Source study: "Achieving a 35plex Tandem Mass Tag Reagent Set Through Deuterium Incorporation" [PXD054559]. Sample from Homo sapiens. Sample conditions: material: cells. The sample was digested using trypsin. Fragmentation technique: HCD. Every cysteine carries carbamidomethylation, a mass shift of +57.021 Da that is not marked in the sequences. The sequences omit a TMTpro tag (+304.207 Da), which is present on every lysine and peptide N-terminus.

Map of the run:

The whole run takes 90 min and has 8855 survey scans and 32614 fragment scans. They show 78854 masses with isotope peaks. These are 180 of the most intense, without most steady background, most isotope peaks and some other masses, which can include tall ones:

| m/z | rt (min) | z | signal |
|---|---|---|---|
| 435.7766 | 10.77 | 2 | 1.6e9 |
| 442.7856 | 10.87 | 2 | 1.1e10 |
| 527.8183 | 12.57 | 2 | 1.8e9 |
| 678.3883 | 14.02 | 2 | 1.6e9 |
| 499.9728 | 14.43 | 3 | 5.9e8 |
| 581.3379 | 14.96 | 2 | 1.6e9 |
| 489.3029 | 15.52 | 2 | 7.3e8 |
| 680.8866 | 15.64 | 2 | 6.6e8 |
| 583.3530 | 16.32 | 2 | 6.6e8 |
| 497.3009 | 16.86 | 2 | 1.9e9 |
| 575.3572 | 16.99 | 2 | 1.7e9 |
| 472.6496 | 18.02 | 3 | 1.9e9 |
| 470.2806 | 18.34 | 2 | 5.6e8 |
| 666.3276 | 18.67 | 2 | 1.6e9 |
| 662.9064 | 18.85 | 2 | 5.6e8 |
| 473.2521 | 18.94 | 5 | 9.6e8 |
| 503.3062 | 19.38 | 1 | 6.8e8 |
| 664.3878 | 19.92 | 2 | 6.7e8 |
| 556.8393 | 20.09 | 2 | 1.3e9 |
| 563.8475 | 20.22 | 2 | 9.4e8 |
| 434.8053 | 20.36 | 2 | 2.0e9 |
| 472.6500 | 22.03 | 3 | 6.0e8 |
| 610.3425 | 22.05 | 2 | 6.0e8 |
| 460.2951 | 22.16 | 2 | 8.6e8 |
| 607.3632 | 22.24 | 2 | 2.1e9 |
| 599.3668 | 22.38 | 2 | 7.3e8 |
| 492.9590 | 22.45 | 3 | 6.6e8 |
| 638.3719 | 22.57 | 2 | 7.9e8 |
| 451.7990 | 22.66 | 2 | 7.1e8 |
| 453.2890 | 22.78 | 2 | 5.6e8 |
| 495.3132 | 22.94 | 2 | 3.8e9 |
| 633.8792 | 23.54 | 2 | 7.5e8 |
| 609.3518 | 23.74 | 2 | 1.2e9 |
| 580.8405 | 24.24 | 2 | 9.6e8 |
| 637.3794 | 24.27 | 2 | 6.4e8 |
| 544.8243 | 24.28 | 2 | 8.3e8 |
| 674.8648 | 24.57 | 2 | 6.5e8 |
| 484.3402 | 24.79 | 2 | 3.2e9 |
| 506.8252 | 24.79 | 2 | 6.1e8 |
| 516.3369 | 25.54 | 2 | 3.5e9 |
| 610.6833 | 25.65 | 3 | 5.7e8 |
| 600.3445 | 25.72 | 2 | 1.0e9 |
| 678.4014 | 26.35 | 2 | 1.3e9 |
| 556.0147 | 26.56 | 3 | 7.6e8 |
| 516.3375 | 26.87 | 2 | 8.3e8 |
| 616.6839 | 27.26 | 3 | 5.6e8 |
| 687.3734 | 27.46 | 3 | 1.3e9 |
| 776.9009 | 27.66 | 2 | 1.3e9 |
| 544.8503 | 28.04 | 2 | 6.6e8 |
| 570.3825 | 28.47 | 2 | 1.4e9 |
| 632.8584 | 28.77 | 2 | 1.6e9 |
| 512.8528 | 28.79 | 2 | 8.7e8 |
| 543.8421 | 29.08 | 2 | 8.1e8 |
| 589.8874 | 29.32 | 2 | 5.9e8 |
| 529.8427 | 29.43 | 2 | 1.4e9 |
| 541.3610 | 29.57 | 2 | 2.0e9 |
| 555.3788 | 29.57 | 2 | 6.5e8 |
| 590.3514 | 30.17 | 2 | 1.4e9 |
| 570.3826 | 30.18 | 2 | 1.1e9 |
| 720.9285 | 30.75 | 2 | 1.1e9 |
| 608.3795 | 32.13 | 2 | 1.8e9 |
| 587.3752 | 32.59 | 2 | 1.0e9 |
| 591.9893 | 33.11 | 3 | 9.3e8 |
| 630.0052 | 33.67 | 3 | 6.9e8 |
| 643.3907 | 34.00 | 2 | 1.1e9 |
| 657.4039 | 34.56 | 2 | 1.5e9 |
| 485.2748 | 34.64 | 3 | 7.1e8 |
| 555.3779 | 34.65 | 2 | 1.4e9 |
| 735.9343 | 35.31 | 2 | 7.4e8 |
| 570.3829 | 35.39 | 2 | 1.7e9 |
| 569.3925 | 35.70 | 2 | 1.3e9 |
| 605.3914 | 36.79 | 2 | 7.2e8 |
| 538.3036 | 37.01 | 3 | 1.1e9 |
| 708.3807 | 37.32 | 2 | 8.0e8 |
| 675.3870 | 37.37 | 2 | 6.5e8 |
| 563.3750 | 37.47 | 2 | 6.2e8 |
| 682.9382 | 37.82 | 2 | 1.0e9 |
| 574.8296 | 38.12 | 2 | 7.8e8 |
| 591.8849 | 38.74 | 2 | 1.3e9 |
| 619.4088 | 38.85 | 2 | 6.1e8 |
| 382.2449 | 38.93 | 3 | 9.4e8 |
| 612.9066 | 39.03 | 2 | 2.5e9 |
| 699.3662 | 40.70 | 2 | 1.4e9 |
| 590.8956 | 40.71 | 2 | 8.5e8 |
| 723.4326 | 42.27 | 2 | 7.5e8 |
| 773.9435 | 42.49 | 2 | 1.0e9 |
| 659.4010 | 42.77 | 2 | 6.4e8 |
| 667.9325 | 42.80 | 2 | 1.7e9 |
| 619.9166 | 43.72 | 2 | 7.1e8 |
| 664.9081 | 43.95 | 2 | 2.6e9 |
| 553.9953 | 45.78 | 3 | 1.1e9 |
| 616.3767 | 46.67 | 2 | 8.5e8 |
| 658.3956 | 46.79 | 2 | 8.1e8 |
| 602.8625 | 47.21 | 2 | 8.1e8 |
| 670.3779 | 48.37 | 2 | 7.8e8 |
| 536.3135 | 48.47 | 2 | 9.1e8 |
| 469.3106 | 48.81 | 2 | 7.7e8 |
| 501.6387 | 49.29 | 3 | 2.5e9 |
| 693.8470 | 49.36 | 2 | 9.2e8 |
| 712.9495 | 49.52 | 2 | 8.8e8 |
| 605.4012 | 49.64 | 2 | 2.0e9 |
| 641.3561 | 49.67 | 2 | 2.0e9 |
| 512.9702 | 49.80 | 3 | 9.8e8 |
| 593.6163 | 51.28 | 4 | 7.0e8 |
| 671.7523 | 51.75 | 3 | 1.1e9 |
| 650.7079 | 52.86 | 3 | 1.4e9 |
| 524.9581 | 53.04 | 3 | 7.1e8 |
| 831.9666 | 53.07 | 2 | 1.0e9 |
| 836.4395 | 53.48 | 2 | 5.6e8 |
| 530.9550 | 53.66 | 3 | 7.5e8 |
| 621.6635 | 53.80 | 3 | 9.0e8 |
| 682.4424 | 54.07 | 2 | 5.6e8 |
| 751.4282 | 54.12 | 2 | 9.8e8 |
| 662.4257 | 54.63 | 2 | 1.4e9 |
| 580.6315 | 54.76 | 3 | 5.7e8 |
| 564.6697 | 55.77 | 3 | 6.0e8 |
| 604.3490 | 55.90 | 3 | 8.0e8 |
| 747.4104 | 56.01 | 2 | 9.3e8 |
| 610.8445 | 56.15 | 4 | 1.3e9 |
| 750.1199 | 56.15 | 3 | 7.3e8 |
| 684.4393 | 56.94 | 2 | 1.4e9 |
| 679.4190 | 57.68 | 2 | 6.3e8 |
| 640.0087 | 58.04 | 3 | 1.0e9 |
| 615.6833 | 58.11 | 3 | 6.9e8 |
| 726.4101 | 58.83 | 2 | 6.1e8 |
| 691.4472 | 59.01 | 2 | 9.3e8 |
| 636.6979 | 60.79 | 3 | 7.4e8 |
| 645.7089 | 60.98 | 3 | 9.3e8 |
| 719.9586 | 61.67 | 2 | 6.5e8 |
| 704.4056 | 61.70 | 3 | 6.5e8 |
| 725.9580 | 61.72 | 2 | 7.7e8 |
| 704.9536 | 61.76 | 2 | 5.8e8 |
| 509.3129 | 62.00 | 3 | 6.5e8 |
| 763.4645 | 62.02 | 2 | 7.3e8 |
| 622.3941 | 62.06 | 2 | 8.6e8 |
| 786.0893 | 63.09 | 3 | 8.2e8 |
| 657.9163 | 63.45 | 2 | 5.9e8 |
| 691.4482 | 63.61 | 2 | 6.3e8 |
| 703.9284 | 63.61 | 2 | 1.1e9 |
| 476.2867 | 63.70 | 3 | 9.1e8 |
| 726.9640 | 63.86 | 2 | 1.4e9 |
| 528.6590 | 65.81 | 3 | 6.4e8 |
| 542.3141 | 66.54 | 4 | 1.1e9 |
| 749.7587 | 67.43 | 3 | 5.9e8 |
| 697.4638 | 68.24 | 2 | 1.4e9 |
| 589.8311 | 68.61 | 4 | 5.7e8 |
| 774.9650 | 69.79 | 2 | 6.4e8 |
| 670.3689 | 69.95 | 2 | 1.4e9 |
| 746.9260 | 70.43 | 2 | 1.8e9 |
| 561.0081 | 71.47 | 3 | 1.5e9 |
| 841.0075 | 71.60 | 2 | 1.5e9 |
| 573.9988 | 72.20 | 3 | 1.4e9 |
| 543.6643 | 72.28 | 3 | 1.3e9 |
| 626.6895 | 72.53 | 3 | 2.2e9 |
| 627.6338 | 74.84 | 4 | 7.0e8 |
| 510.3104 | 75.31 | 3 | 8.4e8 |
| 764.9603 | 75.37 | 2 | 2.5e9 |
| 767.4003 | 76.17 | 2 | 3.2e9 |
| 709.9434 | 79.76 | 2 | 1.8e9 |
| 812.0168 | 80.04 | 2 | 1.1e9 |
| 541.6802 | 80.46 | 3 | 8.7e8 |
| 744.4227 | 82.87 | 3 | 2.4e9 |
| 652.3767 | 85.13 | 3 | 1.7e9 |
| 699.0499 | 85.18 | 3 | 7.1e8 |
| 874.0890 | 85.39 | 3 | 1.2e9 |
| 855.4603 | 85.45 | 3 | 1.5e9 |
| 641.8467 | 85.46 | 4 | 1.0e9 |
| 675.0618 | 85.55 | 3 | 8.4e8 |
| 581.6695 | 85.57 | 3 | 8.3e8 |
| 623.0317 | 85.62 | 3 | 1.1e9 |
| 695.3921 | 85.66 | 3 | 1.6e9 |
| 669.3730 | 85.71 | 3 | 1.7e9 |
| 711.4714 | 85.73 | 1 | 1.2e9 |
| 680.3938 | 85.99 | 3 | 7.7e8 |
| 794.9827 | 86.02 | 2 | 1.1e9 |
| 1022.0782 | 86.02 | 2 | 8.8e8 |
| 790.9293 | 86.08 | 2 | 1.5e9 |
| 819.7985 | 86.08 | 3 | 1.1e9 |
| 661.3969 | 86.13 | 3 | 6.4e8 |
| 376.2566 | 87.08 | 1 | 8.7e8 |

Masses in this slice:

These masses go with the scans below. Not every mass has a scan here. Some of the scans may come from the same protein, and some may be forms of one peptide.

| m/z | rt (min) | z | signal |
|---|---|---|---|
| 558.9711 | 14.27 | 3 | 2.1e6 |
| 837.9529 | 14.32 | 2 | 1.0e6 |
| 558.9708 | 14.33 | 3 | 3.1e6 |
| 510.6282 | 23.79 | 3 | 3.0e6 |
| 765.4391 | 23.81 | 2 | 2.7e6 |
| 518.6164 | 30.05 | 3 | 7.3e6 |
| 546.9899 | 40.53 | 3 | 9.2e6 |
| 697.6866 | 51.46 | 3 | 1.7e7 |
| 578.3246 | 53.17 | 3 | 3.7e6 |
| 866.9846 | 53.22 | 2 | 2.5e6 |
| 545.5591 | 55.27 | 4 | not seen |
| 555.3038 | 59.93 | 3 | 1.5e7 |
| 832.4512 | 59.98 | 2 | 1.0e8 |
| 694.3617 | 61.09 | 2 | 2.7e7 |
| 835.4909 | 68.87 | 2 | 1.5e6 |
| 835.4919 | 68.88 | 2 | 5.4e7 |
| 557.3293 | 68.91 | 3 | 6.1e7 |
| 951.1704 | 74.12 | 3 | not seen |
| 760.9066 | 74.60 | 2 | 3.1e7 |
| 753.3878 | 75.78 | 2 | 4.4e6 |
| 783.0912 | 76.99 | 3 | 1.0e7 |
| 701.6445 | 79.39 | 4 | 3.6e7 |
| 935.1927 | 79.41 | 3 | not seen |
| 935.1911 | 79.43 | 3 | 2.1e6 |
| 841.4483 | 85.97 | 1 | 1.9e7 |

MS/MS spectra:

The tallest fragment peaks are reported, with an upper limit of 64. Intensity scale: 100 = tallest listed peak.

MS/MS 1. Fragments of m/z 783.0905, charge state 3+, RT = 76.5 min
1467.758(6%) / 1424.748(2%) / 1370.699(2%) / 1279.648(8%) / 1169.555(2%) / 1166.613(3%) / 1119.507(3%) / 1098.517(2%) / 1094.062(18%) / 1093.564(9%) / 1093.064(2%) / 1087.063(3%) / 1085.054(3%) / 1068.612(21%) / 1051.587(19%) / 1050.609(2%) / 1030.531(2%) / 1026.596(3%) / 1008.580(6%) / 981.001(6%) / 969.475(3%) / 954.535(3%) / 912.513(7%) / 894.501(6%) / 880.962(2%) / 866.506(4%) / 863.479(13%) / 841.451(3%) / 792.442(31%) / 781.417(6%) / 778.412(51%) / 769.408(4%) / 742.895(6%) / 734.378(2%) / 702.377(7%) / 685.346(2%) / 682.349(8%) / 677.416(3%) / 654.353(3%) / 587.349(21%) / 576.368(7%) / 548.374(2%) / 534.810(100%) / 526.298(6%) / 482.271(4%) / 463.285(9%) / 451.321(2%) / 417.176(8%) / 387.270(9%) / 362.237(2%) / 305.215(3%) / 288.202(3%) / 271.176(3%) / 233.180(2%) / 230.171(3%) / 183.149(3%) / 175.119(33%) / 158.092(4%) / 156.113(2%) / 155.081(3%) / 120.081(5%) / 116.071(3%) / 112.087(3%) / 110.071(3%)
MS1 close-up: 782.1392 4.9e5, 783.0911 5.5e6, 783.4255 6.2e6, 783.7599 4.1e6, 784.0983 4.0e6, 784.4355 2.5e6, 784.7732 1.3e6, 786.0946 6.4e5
Proposed sequence: GTITDAPGFDPLRDAEVLR (99%)
Protein: Annexin A11 (ANXA11, P50995)
Peak labels:
| m/z | ion |
|---|---|
| 175.119 | y1 |
| 288.202 | y2 |
| 387.270 | y3 |
| 587.349 | y5 |
| 702.377 | y6 |
| 1068.612 | y9 |
| 534.810 | y9²⁺ |
| 742.895 | y13²⁺ |
| 778.412 | y14²⁺ |
| 362.237 | b1 |
| 463.285 | b2 |
| 576.368 | b3 |
| 677.416 | b4 |
| 792.442 | b5 |
| 863.479 | b6 |
| 1279.648 | b10 |
| 880.962 | b14²⁺ |
| 981.001 | b16²⁺ |
| 1030.531 | b17²⁺ |
| 1087.063 | b18²⁺ |
| 158.092 | y1-NH3 |
| 271.176 | y2-NH3 |
| 685.346 | y6-NH3 |
| 841.451 | y7-NH3 |
| 954.535 | y8-NH3 |
| 1050.609 | y9-H2O |
| 1051.587 | y9-NH3 |
| 526.298 | y9-NH3²⁺ |
| 1166.613 | y10-NH3 |
| 1370.699 | y12-NH3 |
| 1467.758 | y13-NH3 |
| 734.378 | y13-NH3²⁺ |
| 769.408 | y14-H2O²⁺ |
| 548.374 | a3 |
| 155.081 | internal-PG |
| 417.176 | internal-PGFD |
| 482.271 | internal-DPLR |
| 682.349 | internal-PLRDAE |
| 112.087 | imm R-NH3 |
| 120.081 | imm F |
| 305.215 | intact tag |

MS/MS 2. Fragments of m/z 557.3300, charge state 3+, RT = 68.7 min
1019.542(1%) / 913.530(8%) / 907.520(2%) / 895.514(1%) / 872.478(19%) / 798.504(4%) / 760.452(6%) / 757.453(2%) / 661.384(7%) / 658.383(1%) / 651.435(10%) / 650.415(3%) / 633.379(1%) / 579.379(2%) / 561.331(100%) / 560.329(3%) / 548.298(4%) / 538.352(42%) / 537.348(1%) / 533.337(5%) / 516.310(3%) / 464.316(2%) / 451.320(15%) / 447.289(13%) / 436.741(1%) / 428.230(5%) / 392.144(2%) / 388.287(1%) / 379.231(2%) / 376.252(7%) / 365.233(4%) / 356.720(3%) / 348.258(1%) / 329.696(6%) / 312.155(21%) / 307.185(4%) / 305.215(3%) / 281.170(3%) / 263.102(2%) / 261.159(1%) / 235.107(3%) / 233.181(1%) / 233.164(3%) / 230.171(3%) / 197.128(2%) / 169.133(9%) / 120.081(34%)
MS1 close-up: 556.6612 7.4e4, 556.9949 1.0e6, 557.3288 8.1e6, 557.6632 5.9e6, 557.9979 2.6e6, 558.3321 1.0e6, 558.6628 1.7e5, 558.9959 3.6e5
Proposed sequence: AANPVDFLSK (99%)
Protein: pre-rRNA 2'-O-ribose RNA methyltransferase FTSJ3 (FTSJ3, Q8IY81)
Peak labels:
| m/z | ion |
|---|---|
| 451.320 | y1 |
| 538.352 | y2 |
| 651.435 | y3 |
| 798.504 | y4 |
| 913.530 | y5 |
| 376.252 | b1 |
| 447.289 | b2 |
| 561.331 | b3 |
| 658.383 | b4 |
| 757.453 | b5 |
| 872.478 | b6 |
| 1019.542 | b7 |
| 895.514 | y5-H2O |
| 348.258 | a1 |
| 533.337 | a3 |
| 169.133 | internal-PV-CO |
| 197.128 | internal-PV |
| 233.164 | internal-FL-CO |
| 235.107 | internal-DF-CO |
| 261.159 | internal-FL |
| 263.102 | internal-DF |
| 312.155 | internal-PVD |
| 120.081 | imm F |
| 305.215 | intact tag |
Further peaks fit a co-eluting peptide: ENLVFLAQK [z=3] - b2 548.298, y2 579.379, y3 650.415, b3 661.384, b4 760.452, b5 907.520

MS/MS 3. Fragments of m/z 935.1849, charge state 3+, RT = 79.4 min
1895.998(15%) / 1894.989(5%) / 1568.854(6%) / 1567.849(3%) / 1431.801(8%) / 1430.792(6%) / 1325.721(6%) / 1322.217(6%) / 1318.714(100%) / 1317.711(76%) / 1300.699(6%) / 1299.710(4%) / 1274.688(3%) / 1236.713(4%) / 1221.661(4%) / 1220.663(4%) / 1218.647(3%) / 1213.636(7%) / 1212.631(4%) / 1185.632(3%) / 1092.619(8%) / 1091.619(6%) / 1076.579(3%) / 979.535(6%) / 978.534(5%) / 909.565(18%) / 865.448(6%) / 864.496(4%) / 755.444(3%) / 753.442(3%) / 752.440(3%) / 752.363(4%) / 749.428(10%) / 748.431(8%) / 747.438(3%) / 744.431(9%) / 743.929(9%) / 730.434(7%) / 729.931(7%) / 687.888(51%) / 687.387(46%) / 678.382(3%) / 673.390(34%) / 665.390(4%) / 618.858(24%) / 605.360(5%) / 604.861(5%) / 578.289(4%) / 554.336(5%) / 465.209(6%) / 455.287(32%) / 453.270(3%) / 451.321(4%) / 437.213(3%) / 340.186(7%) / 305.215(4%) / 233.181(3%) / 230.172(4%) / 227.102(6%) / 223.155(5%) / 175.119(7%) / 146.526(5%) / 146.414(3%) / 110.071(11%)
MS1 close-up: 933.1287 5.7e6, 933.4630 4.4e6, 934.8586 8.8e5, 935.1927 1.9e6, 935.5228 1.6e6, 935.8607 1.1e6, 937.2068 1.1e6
Proposed sequence: GKDPTEHIPEIILNNFTTR (90%)
Protein: Ribosome production factor 1 (RPF1, Q9H9Y2)
Peak labels:
| m/z | ion |
|---|---|
| 175.119 | y1 |
| 752.363 | y6 |
| 865.448 | y7 |
| 978.534 | y8 |
| 1091.619 | y9 |
| 1220.663 | y10 |
| 1317.711 | y11 |
| 1430.792 | y12 |
| 1567.849 | y13 |
| 1894.989 | y16 |
| 1221.661 | y18²⁺ |
| 909.565 | b3 |
| 455.287 | b3²⁺ |
| 554.336 | b5²⁺ |
| 1236.713 | b6 |
| 618.858 | b6²⁺ |
| 687.387 | b7²⁺ |
| 743.929 | b8²⁺ |
| 1299.710 | y11-H2O |
| 1300.699 | y11-NH3 |
| 678.382 | b7-H2O²⁺ |
| 227.102 | internal-PE |
| 340.186 | internal-IPE |
| 453.270 | internal-IPEI |
| 465.209 | internal-PTEH |
| 578.289 | internal-PTEHI |
| 110.071 | imm H |
| 305.215 | intact tag |
| 687.888 | b7²⁺ M+1 |
| 744.431 | b8²⁺ M+1 |
| 979.535 | y8 M+1 |
| 1092.619 | y9 M+1 |
| 1318.714 | y11 M+1 |
| 1431.801 | y12 M+1 |

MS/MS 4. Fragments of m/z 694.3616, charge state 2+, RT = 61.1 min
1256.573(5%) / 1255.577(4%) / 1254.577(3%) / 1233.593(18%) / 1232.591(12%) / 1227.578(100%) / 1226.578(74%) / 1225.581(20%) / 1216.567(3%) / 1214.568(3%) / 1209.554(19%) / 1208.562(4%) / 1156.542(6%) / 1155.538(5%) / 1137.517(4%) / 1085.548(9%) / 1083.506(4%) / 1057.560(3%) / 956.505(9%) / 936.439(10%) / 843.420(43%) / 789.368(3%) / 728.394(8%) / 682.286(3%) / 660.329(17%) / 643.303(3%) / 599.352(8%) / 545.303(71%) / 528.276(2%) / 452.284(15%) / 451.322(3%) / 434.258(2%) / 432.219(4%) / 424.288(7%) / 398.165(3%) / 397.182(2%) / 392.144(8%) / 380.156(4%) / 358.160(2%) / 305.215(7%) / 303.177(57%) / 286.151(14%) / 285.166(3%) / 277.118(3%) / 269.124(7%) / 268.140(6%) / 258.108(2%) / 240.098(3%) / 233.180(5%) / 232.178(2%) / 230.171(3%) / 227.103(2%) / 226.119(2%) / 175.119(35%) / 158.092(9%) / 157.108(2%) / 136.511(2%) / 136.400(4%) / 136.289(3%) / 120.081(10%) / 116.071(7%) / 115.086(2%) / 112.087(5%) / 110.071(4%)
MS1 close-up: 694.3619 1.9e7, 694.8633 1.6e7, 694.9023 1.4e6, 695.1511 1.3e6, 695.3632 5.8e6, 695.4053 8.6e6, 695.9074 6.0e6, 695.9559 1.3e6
Proposed sequence: FFEDLEQR (99%)
Protein: Rho guanine nucleotide exchange factor 16 (ARHGEF16, Q5VV41)
Peak labels:
| m/z | ion |
|---|---|
| 175.119 | y1 |
| 303.177 | y2 |
| 432.219 | y3 |
| 545.303 | y4 |
| 660.329 | y5 |
| 789.368 | y6 |
| 936.439 | y7 |
| 452.284 | b1 |
| 599.352 | b2 |
| 728.394 | b3 |
| 843.420 | b4 |
| 956.505 | b5 |
| 1085.548 | b6 |
| 157.108 | y1-H2O |
| 158.092 | y1-NH3 |
| 285.166 | y2-H2O |
| 286.151 | y2-NH3 |
| 528.276 | y4-NH3 |
| 643.303 | y5-NH3 |
| 424.288 | a1 |
| 240.098 | internal-EQ-H2O |
| 258.108 | internal-EQ |
| 277.118 | internal-FE |
| 358.160 | internal-EDL |
| 392.144 | internal-FED |
| 112.087 | imm R-NH3 |
| 120.081 | imm F |
| 305.215 | intact tag |

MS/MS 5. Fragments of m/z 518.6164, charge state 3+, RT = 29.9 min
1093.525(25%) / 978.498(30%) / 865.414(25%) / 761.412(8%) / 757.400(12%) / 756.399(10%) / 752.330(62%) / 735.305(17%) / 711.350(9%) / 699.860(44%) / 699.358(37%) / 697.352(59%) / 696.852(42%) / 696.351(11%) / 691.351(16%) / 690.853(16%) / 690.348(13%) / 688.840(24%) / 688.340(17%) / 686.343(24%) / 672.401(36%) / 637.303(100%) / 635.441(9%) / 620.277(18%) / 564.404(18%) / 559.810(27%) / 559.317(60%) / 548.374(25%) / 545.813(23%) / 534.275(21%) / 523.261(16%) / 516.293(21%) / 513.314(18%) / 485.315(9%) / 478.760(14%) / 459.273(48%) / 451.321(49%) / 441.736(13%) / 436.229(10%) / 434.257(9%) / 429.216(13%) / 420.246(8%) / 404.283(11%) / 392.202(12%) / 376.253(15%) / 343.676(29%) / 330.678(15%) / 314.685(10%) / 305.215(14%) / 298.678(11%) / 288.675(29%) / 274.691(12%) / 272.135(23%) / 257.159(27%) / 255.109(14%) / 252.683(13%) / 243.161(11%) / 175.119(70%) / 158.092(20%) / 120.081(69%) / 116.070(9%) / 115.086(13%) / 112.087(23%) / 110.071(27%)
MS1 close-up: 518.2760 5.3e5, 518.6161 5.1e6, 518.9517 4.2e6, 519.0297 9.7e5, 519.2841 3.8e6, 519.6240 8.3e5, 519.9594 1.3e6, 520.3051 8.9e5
Proposed sequence: RDLIDNSFNR (99%)
Protein: pre-rRNA 2'-O-ribose RNA methyltransferase FTSJ3 (FTSJ3, Q8IY81)
Peak labels:
| m/z | ion |
|---|---|
| 175.119 | y1 |
| 436.229 | y3 |
| 523.261 | y4 |
| 637.303 | y5 |
| 752.330 | y6 |
| 865.414 | y7 |
| 978.498 | y8 |
| 1093.525 | y9 |
| 288.675 | b2²⁺ |
| 459.273 | b5²⁺ |
| 516.293 | b6²⁺ |
| 559.810 | b7²⁺ |
| 158.092 | y1-NH3 |
| 272.135 | y2-NH3 |
| 620.277 | y5-NH3 |
| 735.305 | y6-NH3 |
| 559.317 | b2-NH3 |
| 672.401 | b3-NH3 |
| 112.087 | imm R-NH3 |
| 120.081 | imm F |
| 305.215 | intact tag |

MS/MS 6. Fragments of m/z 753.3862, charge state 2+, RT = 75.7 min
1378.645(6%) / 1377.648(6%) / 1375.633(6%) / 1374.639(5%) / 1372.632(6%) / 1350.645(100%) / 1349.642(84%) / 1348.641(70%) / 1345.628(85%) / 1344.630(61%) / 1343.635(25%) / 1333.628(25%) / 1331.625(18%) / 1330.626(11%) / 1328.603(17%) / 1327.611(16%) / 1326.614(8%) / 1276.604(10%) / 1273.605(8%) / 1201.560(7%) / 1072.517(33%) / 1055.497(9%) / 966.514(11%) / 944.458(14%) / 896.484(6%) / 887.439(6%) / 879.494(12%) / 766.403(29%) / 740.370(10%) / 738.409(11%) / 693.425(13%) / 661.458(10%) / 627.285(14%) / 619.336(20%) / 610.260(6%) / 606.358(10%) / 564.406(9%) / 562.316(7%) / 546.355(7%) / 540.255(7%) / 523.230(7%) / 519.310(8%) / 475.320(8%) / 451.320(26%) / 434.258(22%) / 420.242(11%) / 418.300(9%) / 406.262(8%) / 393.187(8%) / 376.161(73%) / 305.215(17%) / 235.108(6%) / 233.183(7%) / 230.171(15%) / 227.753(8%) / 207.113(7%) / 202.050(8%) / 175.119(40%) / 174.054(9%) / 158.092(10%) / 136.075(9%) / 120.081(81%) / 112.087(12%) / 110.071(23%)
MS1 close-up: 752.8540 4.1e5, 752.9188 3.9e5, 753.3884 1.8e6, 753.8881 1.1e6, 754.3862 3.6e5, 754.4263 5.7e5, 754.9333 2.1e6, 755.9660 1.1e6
Proposed sequence: EQGFLSFW[Dioxidation]R (90%)
Protein: ADP/ATP translocase 1 (SLC25A4, P12235)
Peak labels:
| m/z | ion |
|---|---|
| 175.119 | y1 |
| 393.187 | y2 |
| 540.255 | y3 |
| 627.285 | y4 |
| 740.370 | y5 |
| 887.439 | y6 |
| 944.458 | y7 |
| 1072.517 | y8 |
| 434.258 | b1 |
| 562.316 | b2 |
| 619.336 | b3 |
| 766.403 | b4 |
| 879.494 | b5 |
| 966.514 | b6 |
| 158.092 | y1-NH3 |
| 376.161 | y2-NH3 |
| 523.230 | y3-NH3 |
| 610.260 | y4-NH3 |
| 1055.497 | y8-NH3 |
| 406.262 | a1 |
| 738.409 | a4 |
| 112.087 | imm R-NH3 |
| 120.081 | imm F |
| 305.215 | intact tag |

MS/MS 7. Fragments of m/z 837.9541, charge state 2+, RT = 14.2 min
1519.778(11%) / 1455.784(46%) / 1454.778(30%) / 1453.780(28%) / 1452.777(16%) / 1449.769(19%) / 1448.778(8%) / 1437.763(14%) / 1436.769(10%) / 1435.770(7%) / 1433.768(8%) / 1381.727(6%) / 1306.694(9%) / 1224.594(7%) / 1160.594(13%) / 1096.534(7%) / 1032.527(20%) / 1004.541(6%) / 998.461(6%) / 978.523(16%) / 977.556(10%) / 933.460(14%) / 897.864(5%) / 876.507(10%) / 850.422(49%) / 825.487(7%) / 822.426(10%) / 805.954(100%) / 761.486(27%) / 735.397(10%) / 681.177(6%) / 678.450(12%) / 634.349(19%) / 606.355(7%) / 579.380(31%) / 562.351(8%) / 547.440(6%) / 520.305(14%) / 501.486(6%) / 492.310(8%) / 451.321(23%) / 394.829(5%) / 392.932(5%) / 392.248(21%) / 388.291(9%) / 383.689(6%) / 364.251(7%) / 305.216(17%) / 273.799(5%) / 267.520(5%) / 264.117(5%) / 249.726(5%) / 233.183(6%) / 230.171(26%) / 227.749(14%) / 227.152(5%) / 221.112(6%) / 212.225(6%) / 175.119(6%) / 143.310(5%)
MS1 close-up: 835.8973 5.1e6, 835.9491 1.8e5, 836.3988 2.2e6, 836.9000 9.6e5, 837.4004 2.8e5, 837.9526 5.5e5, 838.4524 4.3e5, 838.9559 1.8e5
Proposed sequence: SQNTDM[Oxidation]VQK (99%)
Protein: Clathrin interactor 1 (CLINT1, Q14677)
Peak labels:
| m/z | ion |
|---|---|
| 451.321 | y1 |
| 579.380 | y2 |
| 678.450 | y3 |
| 825.487 | y4 |
| 392.248 | b1 |
| 520.305 | b2 |
| 634.349 | b3 |
| 735.397 | b4 |
| 850.422 | b5 |
| 1096.534 | b7 |
| 1224.594 | b8 |
| 562.351 | y2-NH3 |
| 761.486 | y4-CH4SO |
| 977.556 | y6-CH4SO |
| 933.460 | b6-CH4SO |
| 1032.527 | b7-CH4SO |
| 1160.594 | b8-CH4SO |
| 364.251 | a1 |
| 492.310 | a2 |
| 606.355 | a3 |
| 822.426 | a5 |
| 805.954 | precursor-CH4SO²⁺ |
| 305.216 | intact tag |

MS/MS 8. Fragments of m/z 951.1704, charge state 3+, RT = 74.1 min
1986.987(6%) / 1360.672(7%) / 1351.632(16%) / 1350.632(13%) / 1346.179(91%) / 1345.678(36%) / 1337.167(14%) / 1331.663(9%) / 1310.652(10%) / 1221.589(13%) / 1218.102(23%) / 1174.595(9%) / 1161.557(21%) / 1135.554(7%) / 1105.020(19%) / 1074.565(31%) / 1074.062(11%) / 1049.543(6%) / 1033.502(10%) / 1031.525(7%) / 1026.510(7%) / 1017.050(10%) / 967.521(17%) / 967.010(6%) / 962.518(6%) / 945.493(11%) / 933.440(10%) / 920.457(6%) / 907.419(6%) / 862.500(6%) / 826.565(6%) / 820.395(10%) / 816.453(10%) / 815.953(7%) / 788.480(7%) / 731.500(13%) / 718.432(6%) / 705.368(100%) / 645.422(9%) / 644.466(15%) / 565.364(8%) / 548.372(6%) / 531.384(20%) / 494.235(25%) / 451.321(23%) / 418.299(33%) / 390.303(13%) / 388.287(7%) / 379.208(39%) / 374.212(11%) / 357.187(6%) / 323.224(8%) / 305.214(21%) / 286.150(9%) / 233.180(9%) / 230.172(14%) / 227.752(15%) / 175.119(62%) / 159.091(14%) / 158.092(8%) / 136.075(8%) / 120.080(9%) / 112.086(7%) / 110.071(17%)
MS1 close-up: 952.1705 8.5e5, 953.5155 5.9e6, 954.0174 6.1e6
Proposed sequence: LLISLSQGNRDESTNVDMSLAQR (99%)
Protein: Annexin A11 (ANXA11, P50995)
Peak labels:
| m/z | ion |
|---|---|
| 175.119 | y1 |
| 374.212 | y3 |
| 705.368 | y6 |
| 820.395 | y7 |
| 1033.502 | y9 |
| 1221.589 | y11 |
| 1350.632 | y12 |
| 418.299 | b1 |
| 531.384 | b2 |
| 644.466 | b3 |
| 731.500 | b4 |
| 815.953 | b12²⁺ |
| 967.010 | b15²⁺ |
| 1074.062 | b17²⁺ |
| 158.092 | y1-NH3 |
| 286.150 | y2-NH3 |
| 357.187 | y3-NH3 |
| 826.565 | b5-H2O |
| 1174.595 | b19-NH3²⁺ |
| 390.303 | a1 |
| 945.493 | precursor-NH3³⁺ |
| 112.086 | imm R-NH3 |
| 305.214 | intact tag |
| 816.453 | b12²⁺ M+1 |
| 1351.632 | y12 M+1 |

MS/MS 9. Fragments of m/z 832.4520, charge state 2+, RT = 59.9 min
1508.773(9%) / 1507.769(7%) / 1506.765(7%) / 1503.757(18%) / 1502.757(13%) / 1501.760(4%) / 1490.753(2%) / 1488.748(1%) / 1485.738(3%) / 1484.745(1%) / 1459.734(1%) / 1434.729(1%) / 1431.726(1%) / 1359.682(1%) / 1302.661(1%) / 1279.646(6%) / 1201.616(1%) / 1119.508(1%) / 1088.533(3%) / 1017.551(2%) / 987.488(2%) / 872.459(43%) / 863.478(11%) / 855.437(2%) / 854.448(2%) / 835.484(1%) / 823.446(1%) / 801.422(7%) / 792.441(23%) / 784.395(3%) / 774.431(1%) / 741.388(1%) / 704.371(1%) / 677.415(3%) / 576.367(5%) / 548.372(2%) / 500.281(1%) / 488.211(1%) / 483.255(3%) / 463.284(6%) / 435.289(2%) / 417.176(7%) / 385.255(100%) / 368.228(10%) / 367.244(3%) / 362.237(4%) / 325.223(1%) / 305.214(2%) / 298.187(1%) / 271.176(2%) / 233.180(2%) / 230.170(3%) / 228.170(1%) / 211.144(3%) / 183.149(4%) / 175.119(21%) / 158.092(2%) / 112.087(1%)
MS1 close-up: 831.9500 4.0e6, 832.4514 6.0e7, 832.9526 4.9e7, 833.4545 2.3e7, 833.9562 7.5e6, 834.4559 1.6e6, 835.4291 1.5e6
Compared with scan 1, the neutral mass is about 683.36 Da lighter. Shared peaks include scan 1's b1, b2, b3, b4, b5, b6, b10 and y1. Shifted by that mass: that scan's y9 to 385.255 (y3 here).
Proposed sequence: GTITDAPGFDPLR (99%)
Protein: Annexin A11 (ANXA11, P50995)
Peak labels:
| m/z | ion |
|---|---|
| 175.119 | y1 |
| 385.255 | y3 |
| 500.281 | y4 |
| 704.371 | y6 |
| 801.422 | y7 |
| 872.459 | y8 |
| 987.488 | y9 |
| 1088.533 | y10 |
| 1201.616 | y11 |
| 1302.661 | y12 |
| 362.237 | b1 |
| 463.284 | b2 |
| 576.367 | b3 |
| 677.415 | b4 |
| 792.441 | b5 |
| 863.478 | b6 |
| 1017.551 | b8 |
| 1279.646 | b10 |
| 158.092 | y1-NH3 |
| 271.176 | y2-NH3 |
| 367.244 | y3-H2O |
| 368.228 | y3-NH3 |
| 483.255 | y4-NH3 |
| 784.395 | y7-NH3 |
| 854.448 | y8-H2O |
| 855.437 | y8-NH3 |
| 774.431 | b5-H2O |
| 435.289 | a2 |
| 548.372 | a3 |
| 835.484 | a6 |
| 823.446 | precursor-H2O²⁺ |
| 183.149 | internal-PL-CO |
| 211.144 | internal-PL |
| 417.176 | internal-PGFD |
| 112.087 | imm R-NH3 |
| 305.214 | intact tag |

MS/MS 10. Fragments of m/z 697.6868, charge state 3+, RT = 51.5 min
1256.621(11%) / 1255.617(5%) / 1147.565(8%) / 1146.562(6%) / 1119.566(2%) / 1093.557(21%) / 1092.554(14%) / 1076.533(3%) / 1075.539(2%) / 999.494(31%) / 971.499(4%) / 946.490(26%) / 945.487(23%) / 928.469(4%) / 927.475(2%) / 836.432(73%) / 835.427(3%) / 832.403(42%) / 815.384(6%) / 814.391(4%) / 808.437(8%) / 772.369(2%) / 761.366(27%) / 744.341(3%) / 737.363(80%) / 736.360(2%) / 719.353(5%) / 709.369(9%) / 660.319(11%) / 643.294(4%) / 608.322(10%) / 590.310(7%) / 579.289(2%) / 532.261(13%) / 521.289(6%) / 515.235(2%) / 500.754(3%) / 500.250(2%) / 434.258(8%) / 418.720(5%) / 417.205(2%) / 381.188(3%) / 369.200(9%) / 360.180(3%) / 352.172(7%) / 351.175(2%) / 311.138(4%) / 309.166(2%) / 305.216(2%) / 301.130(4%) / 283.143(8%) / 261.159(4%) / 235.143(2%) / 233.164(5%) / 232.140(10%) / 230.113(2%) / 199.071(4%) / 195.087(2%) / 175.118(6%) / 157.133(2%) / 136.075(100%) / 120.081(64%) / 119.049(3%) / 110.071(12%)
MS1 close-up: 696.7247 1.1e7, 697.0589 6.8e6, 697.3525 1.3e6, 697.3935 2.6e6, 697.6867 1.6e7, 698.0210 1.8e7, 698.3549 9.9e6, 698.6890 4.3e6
Proposed sequence: ESSEVYFLATQYHGR (99%)
Protein: rRNA methyltransferase 2, mitochondrial (MRM2, Q9UI43)
Peak labels:
| m/z | ion |
|---|---|
| 175.118 | y1 |
| 232.140 | y2 |
| 369.200 | y3 |
| 532.261 | y4 |
| 660.319 | y5 |
| 761.366 | y6 |
| 381.188 | y6²⁺ |
| 832.403 | y7 |
| 945.487 | y8 |
| 1092.554 | y9 |
| 1255.617 | y10 |
| 434.258 | b1 |
| 521.289 | b2 |
| 608.322 | b3 |
| 737.363 | b4 |
| 836.432 | b5 |
| 999.494 | b6 |
| 1146.562 | b7 |
| 352.172 | y3-NH3 |
| 515.235 | y4-NH3 |
| 643.294 | y5-NH3 |
| 744.341 | y6-NH3 |
| 814.391 | y7-H2O |
| 815.384 | y7-NH3 |
| 927.475 | y8-H2O |
| 928.469 | y8-NH3 |
| 1075.539 | y9-NH3 |
| 590.310 | b3-H2O |
| 719.353 | b4-H2O |
| 709.369 | a4 |
| 808.437 | a5 |
| 971.499 | a6 |
| 195.087 | internal-HG |
| 230.113 | internal-TQ |
| 233.164 | internal-FL-CO |
| 261.159 | internal-FL |
| 283.143 | internal-YF-CO |
| 301.130 | internal-YH |
| 311.138 | internal-YF |
| 110.071 | imm H |
| 120.081 | imm F |
| 136.075 | imm Y |
| 305.216 | intact tag |
| 946.490 | y8 M+1 |
| 1076.533 | y9-NH3 M+1 |
| 1147.565 | b7 M+1 |

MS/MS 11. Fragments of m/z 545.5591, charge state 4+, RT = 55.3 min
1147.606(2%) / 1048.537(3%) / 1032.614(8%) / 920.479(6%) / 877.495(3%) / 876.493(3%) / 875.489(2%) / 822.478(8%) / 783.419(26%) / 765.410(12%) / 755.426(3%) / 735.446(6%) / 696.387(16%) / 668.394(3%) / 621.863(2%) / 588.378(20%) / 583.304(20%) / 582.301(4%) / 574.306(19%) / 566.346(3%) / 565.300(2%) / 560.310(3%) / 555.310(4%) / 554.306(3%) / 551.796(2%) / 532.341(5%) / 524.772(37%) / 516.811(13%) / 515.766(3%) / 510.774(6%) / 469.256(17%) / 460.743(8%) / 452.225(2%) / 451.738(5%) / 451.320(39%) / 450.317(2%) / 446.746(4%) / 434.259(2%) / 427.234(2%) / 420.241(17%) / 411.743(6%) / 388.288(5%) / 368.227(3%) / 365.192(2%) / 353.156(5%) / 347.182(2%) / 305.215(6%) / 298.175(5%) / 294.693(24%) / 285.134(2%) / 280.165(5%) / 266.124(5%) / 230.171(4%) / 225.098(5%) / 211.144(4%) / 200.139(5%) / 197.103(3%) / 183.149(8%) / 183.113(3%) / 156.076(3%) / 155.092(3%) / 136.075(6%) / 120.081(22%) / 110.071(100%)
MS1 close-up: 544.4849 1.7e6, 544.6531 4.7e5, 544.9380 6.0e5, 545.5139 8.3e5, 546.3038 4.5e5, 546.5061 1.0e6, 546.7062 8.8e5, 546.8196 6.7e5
Proposed sequence: DYLSHQVPISFHK (99%)
Protein: Beta-1,3-glucosyltransferase (B3GLCT, Q6Y288)
Peak labels:
| m/z | ion |
|---|---|
| 451.320 | y1 |
| 588.378 | y2 |
| 294.693 | y2²⁺ |
| 735.446 | y3 |
| 368.227 | y3²⁺ |
| 822.478 | y4 |
| 411.743 | y4²⁺ |
| 1032.614 | y6 |
| 516.811 | y6²⁺ |
| 566.346 | y7²⁺ |
| 420.241 | b1 |
| 583.304 | b2 |
| 696.387 | b3 |
| 783.419 | b4 |
| 920.479 | b5 |
| 460.743 | b5²⁺ |
| 1048.537 | b6 |
| 524.772 | b6²⁺ |
| 1147.606 | b7 |
| 574.306 | b7²⁺ |
| 621.863 | y8-NH3²⁺ |
| 765.410 | b4-H2O |
| 451.738 | b5-H2O²⁺ |
| 515.766 | b6-H2O²⁺ |
| 555.310 | a2 |
| 668.394 | a3 |
| 755.426 | a4 |
| 183.149 | internal-PI-CO |
| 197.103 | internal-SH-CO |
| 211.144 | internal-PI |
| 225.098 | internal-SH |
| 266.124 | internal-HQ |
| 280.165 | internal-PIS-H2O |
| 285.134 | internal-FH |
| 298.175 | internal-PIS |
| 353.156 | internal-SHQ |
| 365.192 | internal-HQV |
| 452.225 | internal-SHQV |
| 582.301 | internal-PISFH |
| 110.071 | imm H |
| 120.081 | imm F |
| 136.075 | imm Y |
| 305.215 | intact tag |

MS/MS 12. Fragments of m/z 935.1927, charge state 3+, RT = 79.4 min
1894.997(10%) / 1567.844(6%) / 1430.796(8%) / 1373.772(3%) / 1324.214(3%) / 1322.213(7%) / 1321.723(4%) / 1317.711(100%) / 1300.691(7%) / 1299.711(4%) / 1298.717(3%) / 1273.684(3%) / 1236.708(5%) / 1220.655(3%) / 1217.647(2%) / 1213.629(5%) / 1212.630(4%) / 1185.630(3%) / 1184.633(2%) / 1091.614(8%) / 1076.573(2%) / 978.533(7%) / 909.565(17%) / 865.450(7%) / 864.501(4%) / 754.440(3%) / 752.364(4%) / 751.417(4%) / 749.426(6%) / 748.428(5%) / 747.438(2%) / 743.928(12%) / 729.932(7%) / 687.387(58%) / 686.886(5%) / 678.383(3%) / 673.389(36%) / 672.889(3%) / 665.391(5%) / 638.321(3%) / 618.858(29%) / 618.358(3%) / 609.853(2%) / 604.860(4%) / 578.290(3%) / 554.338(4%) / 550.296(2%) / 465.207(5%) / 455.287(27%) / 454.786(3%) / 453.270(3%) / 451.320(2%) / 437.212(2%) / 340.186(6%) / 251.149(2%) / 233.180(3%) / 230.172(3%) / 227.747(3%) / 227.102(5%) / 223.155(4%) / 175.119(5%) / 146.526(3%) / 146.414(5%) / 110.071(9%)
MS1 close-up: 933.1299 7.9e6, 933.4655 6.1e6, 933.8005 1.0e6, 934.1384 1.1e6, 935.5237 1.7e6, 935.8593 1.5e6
The same precursor as scan 3 and at about the same time. The peaks in common include scan 3's y7, y8, y9, y10, y11, y12, y13 and y16.
Proposed sequence: GKDPTEHIPEIILNNFTTR (99%)
Protein: Ribosome production factor 1 (RPF1, Q9H9Y2)
Peak labels:
| m/z | ion |
|---|---|
| 175.119 | y1 |
| 638.321 | y5 |
| 752.364 | y6 |
| 865.450 | y7 |
| 978.533 | y8 |
| 1091.614 | y9 |
| 1220.655 | y10 |
| 1317.711 | y11 |
| 1430.796 | y12 |
| 1567.844 | y13 |
| 1894.997 | y16 |
| 909.565 | b3 |
| 455.287 | b3²⁺ |
| 554.338 | b5²⁺ |
| 1236.708 | b6 |
| 618.858 | b6²⁺ |
| 1373.772 | b7 |
| 687.387 | b7²⁺ |
| 743.928 | b8²⁺ |
| 1299.711 | y11-H2O |
| 1300.691 | y11-NH3 |
| 609.853 | b6-H2O²⁺ |
| 678.383 | b7-H2O²⁺ |
| 223.155 | internal-HI-CO |
| 227.102 | internal-PE |
| 251.149 | internal-HI |
| 340.186 | internal-IPE |
| 453.270 | internal-IPEI |
| 465.207 | internal-PTEH |
| 578.290 | internal-PTEHI |
| 110.071 | imm H |

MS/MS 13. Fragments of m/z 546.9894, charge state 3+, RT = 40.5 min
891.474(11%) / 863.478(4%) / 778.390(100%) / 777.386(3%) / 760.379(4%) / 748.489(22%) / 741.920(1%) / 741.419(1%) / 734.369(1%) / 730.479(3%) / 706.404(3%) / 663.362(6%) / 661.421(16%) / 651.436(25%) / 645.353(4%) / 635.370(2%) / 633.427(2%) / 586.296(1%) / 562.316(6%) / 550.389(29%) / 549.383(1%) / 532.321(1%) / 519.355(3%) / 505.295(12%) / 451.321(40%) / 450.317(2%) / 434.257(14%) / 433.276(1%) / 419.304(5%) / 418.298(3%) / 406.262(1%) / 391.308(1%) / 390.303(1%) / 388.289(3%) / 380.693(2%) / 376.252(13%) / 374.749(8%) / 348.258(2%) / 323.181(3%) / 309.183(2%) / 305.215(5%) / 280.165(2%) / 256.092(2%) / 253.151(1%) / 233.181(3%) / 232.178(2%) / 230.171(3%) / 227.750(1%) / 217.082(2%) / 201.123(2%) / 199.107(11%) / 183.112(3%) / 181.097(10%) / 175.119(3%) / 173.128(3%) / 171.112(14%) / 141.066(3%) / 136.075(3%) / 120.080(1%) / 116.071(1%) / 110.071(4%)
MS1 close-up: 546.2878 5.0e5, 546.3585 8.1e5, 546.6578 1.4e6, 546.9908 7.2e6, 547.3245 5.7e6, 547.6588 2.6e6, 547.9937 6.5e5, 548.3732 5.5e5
Proposed sequence: AEGTDIPTVK (99%)
Protein: Zinc finger C2HC domain-containing protein 1A (ZC2HC1A, Q96GY0)
Peak labels:
| m/z | ion |
|---|---|
| 451.321 | y1 |
| 550.389 | y2 |
| 651.436 | y3 |
| 748.489 | y4 |
| 374.749 | y4²⁺ |
| 376.252 | b1 |
| 505.295 | b2 |
| 562.316 | b3 |
| 663.362 | b4 |
| 778.390 | b5 |
| 891.474 | b6 |
| 633.427 | y3-H2O |
| 730.479 | y4-H2O |
| 645.353 | b4-H2O |
| 760.379 | b5-H2O |
| 348.258 | a1 |
| 635.370 | a4 |
| 863.478 | a6 |
| 171.112 | internal-PT-CO |
| 173.128 | internal-TV-CO |
| 181.097 | internal-PT-H2O |
| 183.112 | internal-TV-H2O |
| 199.107 | internal-PT |
| 201.123 | internal-TV |
| 217.082 | internal-TD |
| 305.215 | intact tag |

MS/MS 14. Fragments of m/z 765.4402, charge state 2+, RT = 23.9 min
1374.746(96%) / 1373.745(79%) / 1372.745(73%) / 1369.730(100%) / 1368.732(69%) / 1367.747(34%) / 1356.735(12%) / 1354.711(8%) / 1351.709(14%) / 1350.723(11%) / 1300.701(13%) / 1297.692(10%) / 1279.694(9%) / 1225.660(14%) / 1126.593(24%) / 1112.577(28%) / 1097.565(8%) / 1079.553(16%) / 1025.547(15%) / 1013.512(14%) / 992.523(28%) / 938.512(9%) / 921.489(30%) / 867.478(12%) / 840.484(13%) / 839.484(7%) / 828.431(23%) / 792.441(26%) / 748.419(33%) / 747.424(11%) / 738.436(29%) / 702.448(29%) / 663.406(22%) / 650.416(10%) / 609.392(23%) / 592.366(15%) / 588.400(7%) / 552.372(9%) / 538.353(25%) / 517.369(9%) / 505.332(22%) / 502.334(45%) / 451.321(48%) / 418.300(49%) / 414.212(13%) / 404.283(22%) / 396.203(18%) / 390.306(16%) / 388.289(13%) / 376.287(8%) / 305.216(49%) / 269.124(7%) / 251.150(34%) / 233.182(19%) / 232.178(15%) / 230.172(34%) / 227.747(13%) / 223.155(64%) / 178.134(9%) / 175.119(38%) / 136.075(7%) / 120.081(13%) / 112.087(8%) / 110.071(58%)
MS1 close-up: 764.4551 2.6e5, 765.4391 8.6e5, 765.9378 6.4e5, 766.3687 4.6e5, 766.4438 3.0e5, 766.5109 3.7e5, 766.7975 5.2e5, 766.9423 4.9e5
Proposed sequence: LSSAEEASK (99%)
Protein: Protein FRA10AC1 (FRA10AC1, Q70Z53)
Peak labels:
| m/z | ion |
|---|---|
| 451.321 | y1 |
| 538.353 | y2 |
| 609.392 | y3 |
| 738.436 | y4 |
| 867.478 | y5 |
| 938.512 | y6 |
| 1025.547 | y7 |
| 1112.577 | y8 |
| 418.300 | b1 |
| 505.332 | b2 |
| 592.366 | b3 |
| 663.406 | b4 |
| 792.441 | b5 |
| 921.489 | b6 |
| 992.523 | b7 |
| 1079.553 | b8 |
| 390.306 | a1 |
| 305.216 | intact tag |

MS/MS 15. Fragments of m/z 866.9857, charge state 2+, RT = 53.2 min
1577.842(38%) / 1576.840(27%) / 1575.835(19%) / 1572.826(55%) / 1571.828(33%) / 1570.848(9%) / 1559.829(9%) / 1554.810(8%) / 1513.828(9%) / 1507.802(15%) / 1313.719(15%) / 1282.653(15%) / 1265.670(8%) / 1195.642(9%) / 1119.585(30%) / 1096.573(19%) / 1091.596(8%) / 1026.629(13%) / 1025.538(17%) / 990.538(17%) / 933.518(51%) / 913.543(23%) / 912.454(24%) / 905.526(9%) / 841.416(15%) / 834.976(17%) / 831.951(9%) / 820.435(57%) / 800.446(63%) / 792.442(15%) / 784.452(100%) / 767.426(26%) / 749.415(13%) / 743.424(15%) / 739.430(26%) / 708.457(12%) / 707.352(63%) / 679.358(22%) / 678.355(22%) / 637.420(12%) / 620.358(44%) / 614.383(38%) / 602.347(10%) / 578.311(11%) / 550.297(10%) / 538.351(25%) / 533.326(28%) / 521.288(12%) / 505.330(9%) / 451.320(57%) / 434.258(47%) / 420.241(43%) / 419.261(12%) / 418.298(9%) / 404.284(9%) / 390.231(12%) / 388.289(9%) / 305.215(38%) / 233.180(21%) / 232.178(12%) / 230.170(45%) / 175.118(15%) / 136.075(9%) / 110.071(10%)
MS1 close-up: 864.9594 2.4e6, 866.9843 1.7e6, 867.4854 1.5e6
Proposed sequence: DTGELLGEYK (99%)
Protein: WD repeat domain-containing protein 83 (WDR83, Q9BRX9)
Peak labels:
| m/z | ion |
|---|---|
| 451.320 | y1 |
| 614.383 | y2 |
| 743.424 | y3 |
| 800.446 | y4 |
| 1313.719 | y9 |
| 420.241 | b1 |
| 521.288 | b2 |
| 578.311 | b3 |
| 707.352 | b4 |
| 820.435 | b5 |
| 933.518 | b6 |
| 990.538 | b7 |
| 1119.585 | b8 |
| 1282.653 | b9 |
| 1195.642 | y8-NH3 |
| 679.358 | a4 |
| 792.442 | a5 |
| 905.526 | a6 |
| 1091.596 | a8 |
| 136.075 | imm Y |
| 305.215 | intact tag |

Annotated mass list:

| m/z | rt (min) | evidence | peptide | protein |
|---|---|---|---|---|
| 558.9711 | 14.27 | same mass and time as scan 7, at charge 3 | SQNTDM[Oxidation]VQK | CLINT1 |
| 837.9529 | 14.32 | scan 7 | SQNTDM[Oxidation]VQK | CLINT1 |
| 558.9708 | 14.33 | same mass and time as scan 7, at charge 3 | SQNTDM[Oxidation]VQK | CLINT1 |
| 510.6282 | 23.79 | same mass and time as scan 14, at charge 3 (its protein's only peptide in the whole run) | LSSAEEASK | FRA10AC1 (rests on one peptide) |
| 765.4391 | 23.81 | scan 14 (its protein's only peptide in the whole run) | LSSAEEASK | FRA10AC1 (rests on one peptide) |
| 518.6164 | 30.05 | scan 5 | RDLIDNSFNR | FTSJ3 |
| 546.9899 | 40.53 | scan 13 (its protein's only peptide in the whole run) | AEGTDIPTVK | ZC2HC1A (rests on one peptide) |
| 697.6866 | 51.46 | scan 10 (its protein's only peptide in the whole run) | ESSEVYFLATQYHGR | MRM2 (rests on one peptide) |
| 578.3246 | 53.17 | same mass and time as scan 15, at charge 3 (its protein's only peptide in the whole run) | DTGELLGEYK | WDR83 (rests on one peptide) |
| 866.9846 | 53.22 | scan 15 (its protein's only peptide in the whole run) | DTGELLGEYK | WDR83 (rests on one peptide) |
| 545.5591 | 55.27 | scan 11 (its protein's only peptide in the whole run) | DYLSHQVPISFHK | B3GLCT (rests on one peptide) |
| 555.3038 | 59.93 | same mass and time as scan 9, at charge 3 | GTITDAPGFDPLR | ANXA11 |
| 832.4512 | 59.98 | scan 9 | GTITDAPGFDPLR | ANXA11 |
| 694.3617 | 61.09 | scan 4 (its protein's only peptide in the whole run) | FFEDLEQR | ARHGEF16 (rests on one peptide) |
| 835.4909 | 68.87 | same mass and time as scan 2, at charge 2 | AANPVDFLSK | FTSJ3 |
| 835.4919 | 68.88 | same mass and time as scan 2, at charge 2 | AANPVDFLSK | FTSJ3 |
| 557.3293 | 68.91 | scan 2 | AANPVDFLSK | FTSJ3 |
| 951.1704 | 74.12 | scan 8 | LLISLSQGNRDESTNVDMSLAQR | ANXA11 |
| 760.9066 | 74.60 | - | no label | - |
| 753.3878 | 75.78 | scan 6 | EQGFLSFW[Dioxidation]R | SLC25A4 |
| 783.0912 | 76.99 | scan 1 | GTITDAPGFDPLRDAEVLR | ANXA11 |
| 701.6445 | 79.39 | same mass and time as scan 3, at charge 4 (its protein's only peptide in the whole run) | GKDPTEHIPEIILNNFTTR | RPF1 (rests on one peptide) |
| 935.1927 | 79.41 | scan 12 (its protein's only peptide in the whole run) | GKDPTEHIPEIILNNFTTR | RPF1 (rests on one peptide) |
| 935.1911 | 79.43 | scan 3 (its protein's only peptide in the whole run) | GKDPTEHIPEIILNNFTTR | RPF1 (rests on one peptide) |
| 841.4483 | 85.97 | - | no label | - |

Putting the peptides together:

- Scans 1, 8 and 9: 3 peptides of Annexin A11 (ANXA11, P50995). These scans cover residues 192-210 and 337-359 of its 505 residues.
- Scans 2 and 5: 2 peptides of pre-rRNA 2'-O-ribose RNA methyltransferase FTSJ3 (FTSJ3, Q8IY81). These scans cover residues 260-269 and 682-691 of its 847 residues.